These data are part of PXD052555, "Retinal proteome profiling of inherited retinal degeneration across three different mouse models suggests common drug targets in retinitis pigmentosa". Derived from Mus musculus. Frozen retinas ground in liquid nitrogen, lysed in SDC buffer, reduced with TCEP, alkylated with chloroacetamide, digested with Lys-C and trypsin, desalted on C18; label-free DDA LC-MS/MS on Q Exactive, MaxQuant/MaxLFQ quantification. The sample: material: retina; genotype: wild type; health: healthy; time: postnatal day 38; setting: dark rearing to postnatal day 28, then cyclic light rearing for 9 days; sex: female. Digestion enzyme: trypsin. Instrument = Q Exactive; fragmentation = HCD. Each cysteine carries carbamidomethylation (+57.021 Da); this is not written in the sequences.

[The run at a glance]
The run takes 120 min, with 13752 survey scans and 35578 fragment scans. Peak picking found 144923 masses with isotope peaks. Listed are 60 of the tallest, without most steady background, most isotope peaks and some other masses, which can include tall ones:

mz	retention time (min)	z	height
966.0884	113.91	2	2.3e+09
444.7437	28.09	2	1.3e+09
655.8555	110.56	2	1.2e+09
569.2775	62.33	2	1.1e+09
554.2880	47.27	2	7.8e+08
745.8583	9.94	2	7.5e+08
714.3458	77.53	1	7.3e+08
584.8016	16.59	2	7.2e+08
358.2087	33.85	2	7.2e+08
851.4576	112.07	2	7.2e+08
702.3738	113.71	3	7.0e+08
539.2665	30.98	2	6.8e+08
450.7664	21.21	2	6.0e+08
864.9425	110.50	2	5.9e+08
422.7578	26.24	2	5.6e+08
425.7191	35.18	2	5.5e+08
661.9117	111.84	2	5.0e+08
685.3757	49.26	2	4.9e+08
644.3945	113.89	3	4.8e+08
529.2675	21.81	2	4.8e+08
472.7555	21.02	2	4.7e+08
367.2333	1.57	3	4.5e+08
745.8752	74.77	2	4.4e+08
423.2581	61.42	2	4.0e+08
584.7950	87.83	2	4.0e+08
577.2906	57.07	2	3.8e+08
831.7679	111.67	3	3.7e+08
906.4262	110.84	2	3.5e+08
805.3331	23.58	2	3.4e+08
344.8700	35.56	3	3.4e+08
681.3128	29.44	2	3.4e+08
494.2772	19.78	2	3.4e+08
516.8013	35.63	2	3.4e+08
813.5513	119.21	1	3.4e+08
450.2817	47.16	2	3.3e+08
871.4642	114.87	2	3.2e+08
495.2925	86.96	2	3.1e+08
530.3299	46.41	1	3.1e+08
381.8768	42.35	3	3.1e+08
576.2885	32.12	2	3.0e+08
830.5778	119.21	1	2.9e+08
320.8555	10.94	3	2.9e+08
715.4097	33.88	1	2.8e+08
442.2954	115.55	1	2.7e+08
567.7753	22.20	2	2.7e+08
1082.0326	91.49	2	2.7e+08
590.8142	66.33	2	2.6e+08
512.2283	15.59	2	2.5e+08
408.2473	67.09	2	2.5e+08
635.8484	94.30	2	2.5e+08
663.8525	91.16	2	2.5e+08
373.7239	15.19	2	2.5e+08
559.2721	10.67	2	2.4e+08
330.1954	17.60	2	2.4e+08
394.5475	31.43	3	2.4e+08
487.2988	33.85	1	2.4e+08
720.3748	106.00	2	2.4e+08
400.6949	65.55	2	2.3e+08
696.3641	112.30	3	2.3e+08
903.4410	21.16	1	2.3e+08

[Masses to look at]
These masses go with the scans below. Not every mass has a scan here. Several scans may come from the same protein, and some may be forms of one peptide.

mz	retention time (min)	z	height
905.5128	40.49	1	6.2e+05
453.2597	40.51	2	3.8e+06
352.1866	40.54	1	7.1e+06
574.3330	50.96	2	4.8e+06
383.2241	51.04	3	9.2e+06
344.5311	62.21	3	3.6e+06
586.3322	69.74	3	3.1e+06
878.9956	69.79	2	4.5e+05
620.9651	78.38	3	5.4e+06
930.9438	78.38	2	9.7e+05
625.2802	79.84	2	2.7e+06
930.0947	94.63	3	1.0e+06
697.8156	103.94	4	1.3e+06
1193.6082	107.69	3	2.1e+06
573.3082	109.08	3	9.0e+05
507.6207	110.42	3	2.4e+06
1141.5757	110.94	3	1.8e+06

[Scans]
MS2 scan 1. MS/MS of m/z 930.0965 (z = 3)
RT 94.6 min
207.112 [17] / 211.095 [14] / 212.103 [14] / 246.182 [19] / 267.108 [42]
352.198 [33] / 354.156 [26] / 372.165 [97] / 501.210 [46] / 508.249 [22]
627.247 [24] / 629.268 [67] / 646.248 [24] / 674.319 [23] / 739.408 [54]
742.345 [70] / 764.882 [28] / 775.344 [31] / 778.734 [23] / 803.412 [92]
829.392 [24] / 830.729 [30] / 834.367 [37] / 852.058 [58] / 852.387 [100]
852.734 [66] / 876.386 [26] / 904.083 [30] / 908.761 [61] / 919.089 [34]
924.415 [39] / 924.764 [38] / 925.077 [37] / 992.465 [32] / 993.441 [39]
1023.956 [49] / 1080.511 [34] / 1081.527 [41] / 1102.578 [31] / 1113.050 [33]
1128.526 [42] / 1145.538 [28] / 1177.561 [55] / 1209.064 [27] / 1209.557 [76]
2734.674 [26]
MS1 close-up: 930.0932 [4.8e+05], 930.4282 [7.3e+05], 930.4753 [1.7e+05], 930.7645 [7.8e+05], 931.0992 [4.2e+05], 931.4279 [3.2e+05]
What each peak is:
246.182	y2 +VK
803.412	y7
1023.956	y18²⁺
1080.511	y19²⁺ +L
1209.064	y21²⁺ +EQ
852.058	y22³⁺ +H
372.165	b3 +AYH
501.210	b4 +E
629.268	b5 +Q
742.345	b6 +L
829.392	b7 +S
1128.526	b10 +VAE
993.441	b17²⁺
739.408	y7-CH4SO
354.156	b3-H2O
207.112	a2
908.761	p-CH4SO³⁺
924.415	p-NH3³⁺
508.249	HEQL internal
852.387	y22³⁺ iso1
Putative peptide: AYHEQLSVAEITNACFEPANQM[Oxidation]VK + a sodium ion in place of a proton (+21.982 Da) (site open)
Reliability: 30%
Alternatives: AYHEQLSVAEITNACFEP[Oxidation]ANQMVK, carrying a sodium ion in place of a proton (+21.982 Da) at an undetermined site - 10%
From: Tubulin alpha-1A chain (Tuba1a, P68369) (or a close relative), if the peptide is right

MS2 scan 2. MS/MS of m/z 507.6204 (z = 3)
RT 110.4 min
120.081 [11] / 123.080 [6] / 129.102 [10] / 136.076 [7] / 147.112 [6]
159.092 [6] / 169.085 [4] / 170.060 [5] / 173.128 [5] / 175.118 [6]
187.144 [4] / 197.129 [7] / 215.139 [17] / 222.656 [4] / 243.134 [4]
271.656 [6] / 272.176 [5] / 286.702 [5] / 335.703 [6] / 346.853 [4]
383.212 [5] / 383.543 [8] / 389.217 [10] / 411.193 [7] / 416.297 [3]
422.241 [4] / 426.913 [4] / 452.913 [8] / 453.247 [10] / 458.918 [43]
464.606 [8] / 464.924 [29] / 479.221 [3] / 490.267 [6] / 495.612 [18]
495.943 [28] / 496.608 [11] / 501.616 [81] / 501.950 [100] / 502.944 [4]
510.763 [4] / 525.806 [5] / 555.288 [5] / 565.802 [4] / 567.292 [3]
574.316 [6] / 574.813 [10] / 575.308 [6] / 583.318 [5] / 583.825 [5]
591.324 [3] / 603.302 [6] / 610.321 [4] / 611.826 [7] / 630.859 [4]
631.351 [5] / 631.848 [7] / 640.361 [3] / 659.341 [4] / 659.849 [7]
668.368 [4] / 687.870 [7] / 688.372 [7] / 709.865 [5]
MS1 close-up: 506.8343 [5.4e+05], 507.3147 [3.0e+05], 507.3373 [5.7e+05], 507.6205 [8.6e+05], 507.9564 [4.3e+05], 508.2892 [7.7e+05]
What each peak is:
147.112	y1 +K
416.297	y3 +IR
286.702	y4²⁺ +R
525.806	y8²⁺
583.318	y9²⁺ +D
389.217	y9³⁺
426.913	y10³⁺ +I
464.606	y11³⁺ +I
243.134	b2 +EI
687.870	b11²⁺
129.102	y1-H2O
574.316	y9-H2O²⁺
630.859	y10-H2O²⁺
631.351	y10-NH3²⁺
215.139	a2
501.616	p-H2O³⁺
501.950	p-H2O³⁺ iso1
583.825	y9²⁺ iso1
631.848	y10-NH3²⁺ iso1
688.372	b11²⁺ iso1
Putative peptide: EIIDLVLDRIRK with a calcium ion in place of two protons (+37.947 Da); the site is not settled
Reliability: 35%
Alternatives: none close
From: Tubulin alpha-1A chain (Tuba1a, P68369) (or a close relative), if the peptide is right

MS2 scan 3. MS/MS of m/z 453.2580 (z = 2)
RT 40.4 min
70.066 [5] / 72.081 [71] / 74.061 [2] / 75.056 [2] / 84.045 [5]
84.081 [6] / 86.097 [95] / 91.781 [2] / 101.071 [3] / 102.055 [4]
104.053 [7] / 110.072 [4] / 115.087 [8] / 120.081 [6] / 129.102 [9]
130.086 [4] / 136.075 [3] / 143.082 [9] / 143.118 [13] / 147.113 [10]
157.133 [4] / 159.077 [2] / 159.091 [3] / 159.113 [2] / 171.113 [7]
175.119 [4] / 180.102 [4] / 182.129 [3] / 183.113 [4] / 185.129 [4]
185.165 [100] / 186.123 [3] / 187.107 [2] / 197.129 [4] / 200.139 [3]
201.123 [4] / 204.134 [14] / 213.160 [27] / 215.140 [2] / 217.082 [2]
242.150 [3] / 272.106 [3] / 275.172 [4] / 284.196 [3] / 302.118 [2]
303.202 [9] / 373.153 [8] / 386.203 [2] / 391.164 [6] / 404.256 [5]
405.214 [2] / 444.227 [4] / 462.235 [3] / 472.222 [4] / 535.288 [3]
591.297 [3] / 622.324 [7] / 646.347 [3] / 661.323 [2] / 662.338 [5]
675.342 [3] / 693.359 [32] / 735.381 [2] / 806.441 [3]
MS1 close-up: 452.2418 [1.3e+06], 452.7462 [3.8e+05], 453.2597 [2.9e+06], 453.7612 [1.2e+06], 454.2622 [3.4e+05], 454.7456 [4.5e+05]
What each peak is:
147.113	y1 +K
204.134	y2 +G
303.202	y3 +V
535.288	y5 +MT
622.324	y6 +S
693.359	y7 +A
806.441	y8 +I
213.160	b2 +VI
284.196	b3 +A
129.102	y1-H2O
130.086	y1-NH3
186.123	y2-H2O
187.107	y2-NH3
675.342	y7-H2O
185.165	a2
157.133	IA-CO internal
159.077	AS internal
183.113	TV-H2O internal
185.129	IA internal
201.123	TV internal
391.164	ASMT internal
72.081	V immonium
74.061	T immonium
84.081	K-NH3 immonium
86.097	L/I immonium
104.053	M immonium
Putative peptide: VIASMTVGK
Reliability: 90%
Alternatives: none close
From: AP-1 complex subunit beta-1 (Ap1b1, O35643)

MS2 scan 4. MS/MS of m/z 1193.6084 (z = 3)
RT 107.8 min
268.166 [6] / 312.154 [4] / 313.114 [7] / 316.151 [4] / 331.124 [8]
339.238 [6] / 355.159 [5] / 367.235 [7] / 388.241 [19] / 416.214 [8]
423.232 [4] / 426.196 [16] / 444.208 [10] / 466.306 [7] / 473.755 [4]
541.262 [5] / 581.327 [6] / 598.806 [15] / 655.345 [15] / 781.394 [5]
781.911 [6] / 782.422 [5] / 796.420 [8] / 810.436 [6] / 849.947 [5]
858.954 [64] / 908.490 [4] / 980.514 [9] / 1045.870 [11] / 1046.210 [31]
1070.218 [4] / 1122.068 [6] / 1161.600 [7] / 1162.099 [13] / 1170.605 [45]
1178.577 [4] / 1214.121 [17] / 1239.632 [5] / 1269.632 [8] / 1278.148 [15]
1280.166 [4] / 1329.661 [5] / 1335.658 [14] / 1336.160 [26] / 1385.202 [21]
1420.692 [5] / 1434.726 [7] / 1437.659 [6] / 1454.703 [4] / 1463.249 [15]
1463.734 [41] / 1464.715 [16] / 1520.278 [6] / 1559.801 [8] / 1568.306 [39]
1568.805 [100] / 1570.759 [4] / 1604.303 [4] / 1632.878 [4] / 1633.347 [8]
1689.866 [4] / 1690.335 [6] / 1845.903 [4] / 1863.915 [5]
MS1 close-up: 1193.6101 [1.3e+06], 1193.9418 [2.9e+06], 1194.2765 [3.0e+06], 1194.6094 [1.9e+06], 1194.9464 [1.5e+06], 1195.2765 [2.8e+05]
What each peak is:
388.241	y3 +GRR
423.232	y7²⁺
473.755	y8²⁺ +T
598.806	y10²⁺ +SY
655.345	y11²⁺ +I
781.911	y14²⁺ +PGV
858.954	y16²⁺ +PG
908.490	y17²⁺ +V
980.514	y19²⁺ +GS
1122.068	y22²⁺ +PGE
1170.605	y23²⁺ +P
1214.121	y24²⁺ +S
1278.148	y25²⁺ +Q
1335.658	y26²⁺ +D
1385.202	y27²⁺ +V
1434.726	y28²⁺ +V
1463.249	y29²⁺ +G
1568.306	y31²⁺ +PI
1689.866	y34²⁺ +DGA
316.151	b3 +SLD
444.208	b5 +GA
541.262	b6 +P
810.436	b9 +IGV
1239.632	b13
1178.577	y10-H2O
849.947	y16-H2O²⁺
1161.600	y23-H2O²⁺
1162.099	y23-NH3²⁺
1269.632	y25-NH3²⁺
1559.801	y31-NH3²⁺
355.159	b4-H2O
426.196	b5-H2O
1845.903	b20-NH3
416.214	a5
268.166	PIG internal
313.114	DQS-H2O internal
331.124	DQS internal
367.235	PIGV internal
466.306	PIGVV internal
581.327	PIGVVD internal
1336.160	y26²⁺ iso1
1568.805	y31²⁺ iso1
Putative peptide: SLDGAPIGVVDQSPPGEGSVPGPGVISYTTIQDGRR
Reliability: 99%
Alternatives: none close
From: Band 4.1-like protein 2 (Epb41l2, O70318)

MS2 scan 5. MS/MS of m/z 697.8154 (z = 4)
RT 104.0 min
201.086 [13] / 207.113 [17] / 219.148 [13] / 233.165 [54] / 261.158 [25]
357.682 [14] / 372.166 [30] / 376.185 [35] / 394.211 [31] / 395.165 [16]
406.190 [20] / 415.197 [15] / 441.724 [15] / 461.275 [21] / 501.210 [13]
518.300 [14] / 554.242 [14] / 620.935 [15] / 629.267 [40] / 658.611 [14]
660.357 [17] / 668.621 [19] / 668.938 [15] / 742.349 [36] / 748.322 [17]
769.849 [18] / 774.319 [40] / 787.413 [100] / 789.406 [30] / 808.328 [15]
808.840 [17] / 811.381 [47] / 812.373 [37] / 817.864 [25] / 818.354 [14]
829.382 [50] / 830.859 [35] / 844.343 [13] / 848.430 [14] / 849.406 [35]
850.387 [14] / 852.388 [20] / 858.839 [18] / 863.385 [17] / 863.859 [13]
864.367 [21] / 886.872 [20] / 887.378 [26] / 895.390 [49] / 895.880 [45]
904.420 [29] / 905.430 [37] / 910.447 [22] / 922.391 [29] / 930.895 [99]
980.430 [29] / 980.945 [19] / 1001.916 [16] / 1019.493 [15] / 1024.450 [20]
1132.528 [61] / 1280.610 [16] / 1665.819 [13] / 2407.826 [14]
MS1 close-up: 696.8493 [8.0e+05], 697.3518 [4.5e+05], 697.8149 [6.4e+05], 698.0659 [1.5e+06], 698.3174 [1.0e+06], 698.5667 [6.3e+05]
What each peak is:
787.413	y7
394.211	y7²⁺
774.319	y13²⁺
830.859	y14²⁺ +I
895.390	y15²⁺ +E
930.895	y16²⁺ +A
980.430	y17²⁺ +V
372.166	b3 +AYH
501.210	b4 +E
629.267	b5 +Q
742.349	b6 +L
829.382	b7 +S
415.197	b7²⁺
886.872	y15-NH3²⁺
922.391	y16-NH3²⁺
811.381	b7-H2O
406.190	b7-H2O²⁺
910.447	b8-H2O
207.113	a2
201.086	AE internal
395.165	HEQ internal
887.378	y15-NH3²⁺ iso1
Putative peptide: AYHEQLSVAEITNACFEPANQMVK, carrying a calcium ion in place of two protons (+37.947 Da) at an undetermined site
Reliability: 40%
Alternatives: none close
From: Tubulin alpha-1A chain (Tuba1a, P68369) (or a close relative), if the peptide is right

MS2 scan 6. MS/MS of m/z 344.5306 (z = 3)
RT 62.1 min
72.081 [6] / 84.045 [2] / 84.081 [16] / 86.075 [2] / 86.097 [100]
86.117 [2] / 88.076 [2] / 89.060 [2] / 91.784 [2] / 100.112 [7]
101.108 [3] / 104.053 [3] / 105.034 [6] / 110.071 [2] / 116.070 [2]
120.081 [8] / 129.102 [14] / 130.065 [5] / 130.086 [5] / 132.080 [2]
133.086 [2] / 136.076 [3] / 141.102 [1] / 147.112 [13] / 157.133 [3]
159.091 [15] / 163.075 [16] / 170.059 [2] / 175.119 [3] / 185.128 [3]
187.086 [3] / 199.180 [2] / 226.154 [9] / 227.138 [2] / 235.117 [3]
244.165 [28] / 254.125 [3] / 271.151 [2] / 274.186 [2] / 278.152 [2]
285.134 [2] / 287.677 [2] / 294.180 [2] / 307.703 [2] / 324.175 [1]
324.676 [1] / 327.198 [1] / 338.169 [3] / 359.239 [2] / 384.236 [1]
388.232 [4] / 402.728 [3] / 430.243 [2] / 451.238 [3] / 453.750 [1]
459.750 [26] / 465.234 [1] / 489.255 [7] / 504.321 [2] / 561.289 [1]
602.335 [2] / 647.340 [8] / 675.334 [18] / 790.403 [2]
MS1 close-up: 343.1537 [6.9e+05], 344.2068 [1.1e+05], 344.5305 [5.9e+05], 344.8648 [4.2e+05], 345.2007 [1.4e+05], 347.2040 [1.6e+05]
What each peak is:
147.112	y1 +K
244.165	y2 +P
430.243	y3 +W
324.676	y5²⁺ +FA
402.728	y6²⁺ +R
459.750	y7²⁺ +N
384.236	b3 +INR
602.335	b5 +FA
129.102	y1-H2O
130.086	y1-NH3
226.154	y2-H2O
227.138	y2-NH3
451.238	y7-NH3²⁺
271.151	NR internal
489.255	NRFA internal
561.289	RFAW internal
84.081	K-NH3 immonium
86.097	L/I immonium
101.108	K immonium
120.081	F immonium
159.091	W immonium
Putative peptide: INRFAWPK
Reliability: 99%
Alternatives: none close
From: Band 4.1-like protein 2 (Epb41l2, O70318) (or a close relative)

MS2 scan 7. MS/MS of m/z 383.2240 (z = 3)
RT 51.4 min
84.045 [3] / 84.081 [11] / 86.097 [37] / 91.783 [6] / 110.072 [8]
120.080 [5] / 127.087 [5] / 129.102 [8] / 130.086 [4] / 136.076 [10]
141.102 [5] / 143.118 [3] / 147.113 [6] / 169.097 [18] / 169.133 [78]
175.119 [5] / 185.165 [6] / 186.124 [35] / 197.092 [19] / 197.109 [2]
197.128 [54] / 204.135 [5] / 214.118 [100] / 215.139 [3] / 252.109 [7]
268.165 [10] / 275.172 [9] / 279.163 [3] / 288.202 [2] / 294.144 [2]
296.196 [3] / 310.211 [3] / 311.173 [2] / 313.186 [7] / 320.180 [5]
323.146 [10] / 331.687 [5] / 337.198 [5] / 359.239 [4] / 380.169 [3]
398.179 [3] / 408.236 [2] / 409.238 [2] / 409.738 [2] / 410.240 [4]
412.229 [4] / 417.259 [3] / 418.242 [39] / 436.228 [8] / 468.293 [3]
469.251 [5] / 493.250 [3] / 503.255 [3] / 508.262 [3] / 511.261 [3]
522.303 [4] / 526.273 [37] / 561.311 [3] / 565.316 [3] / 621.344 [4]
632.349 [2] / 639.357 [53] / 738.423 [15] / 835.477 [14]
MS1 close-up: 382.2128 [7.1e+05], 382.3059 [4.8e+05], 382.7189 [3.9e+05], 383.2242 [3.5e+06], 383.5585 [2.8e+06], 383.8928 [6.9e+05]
What each peak is:
147.113	y1 +K
204.135	y2 +G
275.172	y3 +A
412.229	y4 +H
469.251	y5 +G
526.273	y6 +G
639.357	y7 +I
320.180	y7²⁺
738.423	y8 +V
835.477	y9 +P
418.242	y9²⁺
279.163	y9³⁺
214.118	b2 +VN
313.186	b3 +V
410.240	b4 +P
129.102	y1-H2O
130.086	y1-NH3
197.092	b2-NH3
186.124	a2
169.133	VP-CO internal
197.128	VP internal
252.109	GGH internal
296.196	VPV internal
310.211	PVI internal
311.173	NVP internal
323.146	GGHA internal
561.311	PVIGGH internal
84.081	K-NH3 immonium
86.097	L/I immonium
110.072	H immonium
Putative peptide: VNVPVIGGHAGK
Reliability: 99%
Alternatives: none close
From: Malate dehydrogenase, mitochondrial (Mdh2, P08249)

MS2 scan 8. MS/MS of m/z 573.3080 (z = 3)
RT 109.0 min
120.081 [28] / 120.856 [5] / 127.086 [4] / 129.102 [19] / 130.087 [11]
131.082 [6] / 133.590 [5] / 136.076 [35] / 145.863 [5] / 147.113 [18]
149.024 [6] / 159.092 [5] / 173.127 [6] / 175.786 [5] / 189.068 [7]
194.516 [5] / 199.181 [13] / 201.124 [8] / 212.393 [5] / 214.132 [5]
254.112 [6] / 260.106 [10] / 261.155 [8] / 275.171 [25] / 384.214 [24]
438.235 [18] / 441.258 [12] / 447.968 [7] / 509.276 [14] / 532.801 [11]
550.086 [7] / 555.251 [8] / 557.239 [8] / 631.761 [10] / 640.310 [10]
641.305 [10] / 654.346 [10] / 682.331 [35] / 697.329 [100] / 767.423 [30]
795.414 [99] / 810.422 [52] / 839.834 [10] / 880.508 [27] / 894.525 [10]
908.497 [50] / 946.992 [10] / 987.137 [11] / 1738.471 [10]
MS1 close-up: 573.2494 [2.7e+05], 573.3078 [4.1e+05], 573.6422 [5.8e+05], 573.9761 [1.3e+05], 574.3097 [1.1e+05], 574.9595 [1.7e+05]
What each peak is:
147.113	y1 +K
275.171	y3 +GA
438.235	y4 +Y
509.276	y5 +A
640.310	y6 +M
697.329	y7 +G
810.422	y8 +I
682.331	b6
795.414	b7 +L
908.497	b8 +I
129.102	y1-H2O
130.087	y1-NH3
201.124	y2-NH3
767.423	a7
880.508	a8
189.068	GM internal
260.106	GMA internal
120.081	F immonium
136.076	Y immonium
Putative peptide: FGRYSALIIGMAYGAK
Reliability: 99%
Alternatives: none close
From: ATP synthase F(0) complex subunit e, mitochondrial (Atp5me, Q06185)

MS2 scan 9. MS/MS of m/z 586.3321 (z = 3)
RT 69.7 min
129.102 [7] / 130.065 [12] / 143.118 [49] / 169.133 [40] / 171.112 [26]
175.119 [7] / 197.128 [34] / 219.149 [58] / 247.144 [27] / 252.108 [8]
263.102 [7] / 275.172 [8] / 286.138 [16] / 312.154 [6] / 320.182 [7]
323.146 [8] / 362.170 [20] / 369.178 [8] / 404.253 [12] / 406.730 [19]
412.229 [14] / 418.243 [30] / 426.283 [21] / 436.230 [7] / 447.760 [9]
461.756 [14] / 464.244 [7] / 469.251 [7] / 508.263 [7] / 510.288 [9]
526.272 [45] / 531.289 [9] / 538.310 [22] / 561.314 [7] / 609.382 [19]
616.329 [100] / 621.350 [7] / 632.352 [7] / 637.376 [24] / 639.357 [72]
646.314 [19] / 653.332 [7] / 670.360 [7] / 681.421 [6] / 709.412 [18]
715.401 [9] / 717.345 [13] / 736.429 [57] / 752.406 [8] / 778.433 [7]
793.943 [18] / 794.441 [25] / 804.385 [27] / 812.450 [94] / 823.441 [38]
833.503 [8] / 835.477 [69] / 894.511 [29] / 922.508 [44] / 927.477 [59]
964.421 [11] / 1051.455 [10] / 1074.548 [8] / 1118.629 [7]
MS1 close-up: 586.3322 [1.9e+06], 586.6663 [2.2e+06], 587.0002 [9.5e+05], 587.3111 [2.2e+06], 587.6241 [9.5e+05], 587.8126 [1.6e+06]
Against scan 7, the neutral mass is about 609.32 Da heavier. Recurring here: scan 7's y3, y4, y5, y6, y7, y7²⁺, y9 and y9²⁺. Moved by the same mass: that scan's b2 to 823.441 (b8 here), b3 to 922.508 (b9 here).
What each peak is:
275.172	y3 +AGK
412.229	y4 +H
469.251	y5 +G
526.272	y6 +G
639.357	y7 +I
320.182	y7²⁺
835.477	y9 +PV
418.243	y9²⁺
736.429	y15²⁺
793.943	y16²⁺ +D
171.112	b2 +GL
286.138	b3 +D
823.441	b8
922.508	b9 +V
461.756	b9²⁺
510.288	b10²⁺ +P
1118.629	b11 +V
129.102	y1-H2O
143.118	a2
894.511	a9
252.108	GGH internal
323.146	GGHA internal
538.310	PARVN internal
561.314	PVIGGH internal
637.376	PARVNV internal
794.441	y16²⁺ iso1
Putative peptide: GLDPARVNVPVIGGHAGK
Reliability: 99%
Alternatives: none close
From: Malate dehydrogenase, mitochondrial (Mdh2, P08249)

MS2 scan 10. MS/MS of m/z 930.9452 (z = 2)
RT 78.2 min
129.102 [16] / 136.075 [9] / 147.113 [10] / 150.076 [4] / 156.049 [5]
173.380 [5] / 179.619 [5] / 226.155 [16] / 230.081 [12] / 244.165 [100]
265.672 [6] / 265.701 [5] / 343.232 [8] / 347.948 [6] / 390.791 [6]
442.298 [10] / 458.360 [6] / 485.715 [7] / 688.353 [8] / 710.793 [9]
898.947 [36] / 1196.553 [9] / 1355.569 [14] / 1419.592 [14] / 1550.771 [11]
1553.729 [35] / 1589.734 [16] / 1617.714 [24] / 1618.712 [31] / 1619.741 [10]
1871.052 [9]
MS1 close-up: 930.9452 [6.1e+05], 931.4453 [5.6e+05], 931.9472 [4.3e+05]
What each peak is:
147.113	y1 +K
244.165	y2 +P
343.232	y3 +V
442.298	y4 +V
1550.771	y13
1419.592	b11
1617.714	b13 +VV
129.102	y1-H2O
226.155	y2-H2O
136.075	Y immonium
1618.712	b13 iso1
Putative peptide: YM[Oxidation]ACCLLYRGDVVPK
Reliability: 90%
Alternatives: none close
From: Tubulin alpha-1A chain (Tuba1a, P68369) (or a close relative)

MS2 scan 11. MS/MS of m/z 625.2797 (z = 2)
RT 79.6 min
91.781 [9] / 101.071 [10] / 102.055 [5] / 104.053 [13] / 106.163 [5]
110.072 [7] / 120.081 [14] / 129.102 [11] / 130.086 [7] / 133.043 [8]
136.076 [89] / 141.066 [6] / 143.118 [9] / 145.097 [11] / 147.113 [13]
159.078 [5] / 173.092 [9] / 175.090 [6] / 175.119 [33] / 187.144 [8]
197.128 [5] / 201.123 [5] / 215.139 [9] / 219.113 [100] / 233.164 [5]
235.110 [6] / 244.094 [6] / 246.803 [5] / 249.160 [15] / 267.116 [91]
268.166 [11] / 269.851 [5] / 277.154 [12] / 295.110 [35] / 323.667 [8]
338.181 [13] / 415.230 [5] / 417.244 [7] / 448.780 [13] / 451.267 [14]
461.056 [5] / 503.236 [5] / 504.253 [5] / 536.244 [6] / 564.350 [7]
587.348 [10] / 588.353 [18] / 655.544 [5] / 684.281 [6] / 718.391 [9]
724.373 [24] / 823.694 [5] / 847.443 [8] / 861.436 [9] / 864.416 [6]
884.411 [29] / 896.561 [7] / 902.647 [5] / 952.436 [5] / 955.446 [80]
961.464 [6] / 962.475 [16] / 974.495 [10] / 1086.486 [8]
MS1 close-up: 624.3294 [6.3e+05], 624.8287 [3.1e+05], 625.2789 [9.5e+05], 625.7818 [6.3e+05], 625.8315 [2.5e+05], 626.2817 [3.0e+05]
What each peak is:
175.119	y1 +R
338.181	y2 +Y
451.267	y3 +L
564.350	y4 +L
724.373	y5 +C
884.411	y6 +C
955.446	y7 +A
1086.486	y8 +M
295.110	b2 +YM
267.116	a2
249.160	LY-CO internal
277.154	LY internal
104.053	M immonium
133.043	C(cam) immonium
136.076	Y immonium
Putative peptide: YMACCLLYR
Reliability: 99%
Alternatives: none close
From: Tubulin alpha-1A chain (Tuba1a, P68369) (or a close relative)

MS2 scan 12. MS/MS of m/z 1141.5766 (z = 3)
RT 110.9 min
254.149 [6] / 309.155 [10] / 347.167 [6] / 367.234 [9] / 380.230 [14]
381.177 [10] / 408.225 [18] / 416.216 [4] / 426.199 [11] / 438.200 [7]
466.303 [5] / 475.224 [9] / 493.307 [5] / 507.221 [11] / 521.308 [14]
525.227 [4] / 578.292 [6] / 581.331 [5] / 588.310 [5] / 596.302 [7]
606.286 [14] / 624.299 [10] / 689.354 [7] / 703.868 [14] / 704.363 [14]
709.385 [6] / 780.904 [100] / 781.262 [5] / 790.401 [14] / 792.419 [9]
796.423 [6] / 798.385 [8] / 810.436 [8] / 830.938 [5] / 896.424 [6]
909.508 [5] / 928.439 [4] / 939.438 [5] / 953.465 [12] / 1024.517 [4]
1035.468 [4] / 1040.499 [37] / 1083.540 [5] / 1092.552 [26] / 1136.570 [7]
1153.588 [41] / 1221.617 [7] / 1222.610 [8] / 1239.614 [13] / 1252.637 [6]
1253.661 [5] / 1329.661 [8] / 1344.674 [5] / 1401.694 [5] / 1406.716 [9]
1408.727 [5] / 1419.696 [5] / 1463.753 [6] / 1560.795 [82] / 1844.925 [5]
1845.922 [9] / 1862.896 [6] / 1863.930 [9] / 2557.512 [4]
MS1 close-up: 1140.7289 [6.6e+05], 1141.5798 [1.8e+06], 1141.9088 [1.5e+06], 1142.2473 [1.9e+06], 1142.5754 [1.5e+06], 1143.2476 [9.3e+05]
Relative to scan 4, the neutral mass is about 156.10 Da lighter. Recurring here: scan 4's b9 and b13. Shifted by that mass, divided by the ion's charge: scan 4's y14²⁺ to 703.868 (y13²⁺ here), y16²⁺ to 780.904 (y15²⁺ here), y23²⁺ to 1092.552 (y22²⁺ here).
What each peak is:
347.167	y3 +DGR
475.224	y4 +Q
588.310	y5 +I
689.354	y6 +T
790.401	y7 +T
953.465	y8 +Y
1040.499	y9 +S
1153.588	y10 +I
1252.637	y11 +V
1406.716	y13 +PG
703.868	y13²⁺
1463.753	y14 +G
1560.795	y15 +P
780.904	y15²⁺
1092.552	y22²⁺
810.436	b9
909.508	b10 +V
1024.517	b11 +D
1239.614	b13 +QS
1862.896	b20
1136.570	y10-NH3
1083.540	y22-H2O²⁺
426.199	b5-H2O
792.419	b9-H2O
1221.617	b13-H2O
1222.610	b13-NH3
1844.925	b20-H2O
254.149	VPG internal
309.155	PGPG internal
367.234	PIGV internal
381.177	PPGE internal
408.225	PGPGV internal
438.200	PPGEG internal
466.303	PIGVV internal
521.308	PGPGVI internal
525.227	PPGEGS internal
581.331	PIGVVD internal
1845.922	b20-H2O iso1
Putative peptide: SLDGAPIGVVDQSPPGEGSVPGPGVISYTTIQDGR
Reliability: 90%
Alternatives: none close
From: Band 4.1-like protein 2 (Epb41l2, O70318)

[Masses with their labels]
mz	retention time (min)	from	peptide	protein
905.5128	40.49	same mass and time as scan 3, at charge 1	VIASMTVGK	Ap1b1
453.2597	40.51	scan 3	VIASMTVGK	Ap1b1
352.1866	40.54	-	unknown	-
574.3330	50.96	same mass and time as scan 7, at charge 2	VNVPVIGGHAGK	Mdh2
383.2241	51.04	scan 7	VNVPVIGGHAGK	Mdh2
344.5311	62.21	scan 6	INRFAWPK	Epb41l2 (or a close relative)
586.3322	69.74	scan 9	GLDPARVNVPVIGGHAGK	Mdh2
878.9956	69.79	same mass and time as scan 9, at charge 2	GLDPARVNVPVIGGHAGK	Mdh2
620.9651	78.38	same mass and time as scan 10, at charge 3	YM[Oxidation]ACCLLYRGDVVPK	Tuba1a (or a close relative)
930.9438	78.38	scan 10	YM[Oxidation]ACCLLYRGDVVPK	Tuba1a (or a close relative)
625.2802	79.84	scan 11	YMACCLLYR	Tuba1a (or a close relative)
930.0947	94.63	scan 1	AYHEQLSVAEITNACFEPANQM[Oxidation]VK with a sodium ion in place of a proton (+21.982 Da); the site is not settled (only a guess)	Tuba1a (or a close relative), if the peptide is right
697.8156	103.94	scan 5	AYHEQLSVAEITNACFEPANQMVK and a calcium ion in place of two protons (+37.947 Da), position not fixed by the fragments (only a guess)	Tuba1a (or a close relative), if the peptide is right
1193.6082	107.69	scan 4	SLDGAPIGVVDQSPPGEGSVPGPGVISYTTIQDGRR	Epb41l2
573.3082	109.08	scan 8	FGRYSALIIGMAYGAK	Atp5me
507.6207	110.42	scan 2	EIIDLVLDRIRK with a calcium ion in place of two protons (+37.947 Da); the site is not settled (only a guess)	Tuba1a (or a close relative), if the peptide is right
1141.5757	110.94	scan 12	SLDGAPIGVVDQSPPGEGSVPGPGVISYTTIQDGR	Epb41l2

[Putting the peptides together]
- Scans 4, 6 and 12: 3 peptides of Band 4.1-like protein 2 (Epb41l2, O70318). These scans cover residues 430-437 and 543-578 of its 988 residues. 1 of the peptides could also come from a close relative.
- Scans 7 and 9: 2 peptides of Malate dehydrogenase, mitochondrial (Mdh2, P08249). These scans cover residues 186-203 of its 338 residues.
- Scans 10 and 11: 2 peptides of Tubulin alpha-1A chain (Tuba1a, P68369). These scans cover residues 312-326 of its 451 residues. Each could also come from a close relative. Scans 1, 2 and 5 may belong here too.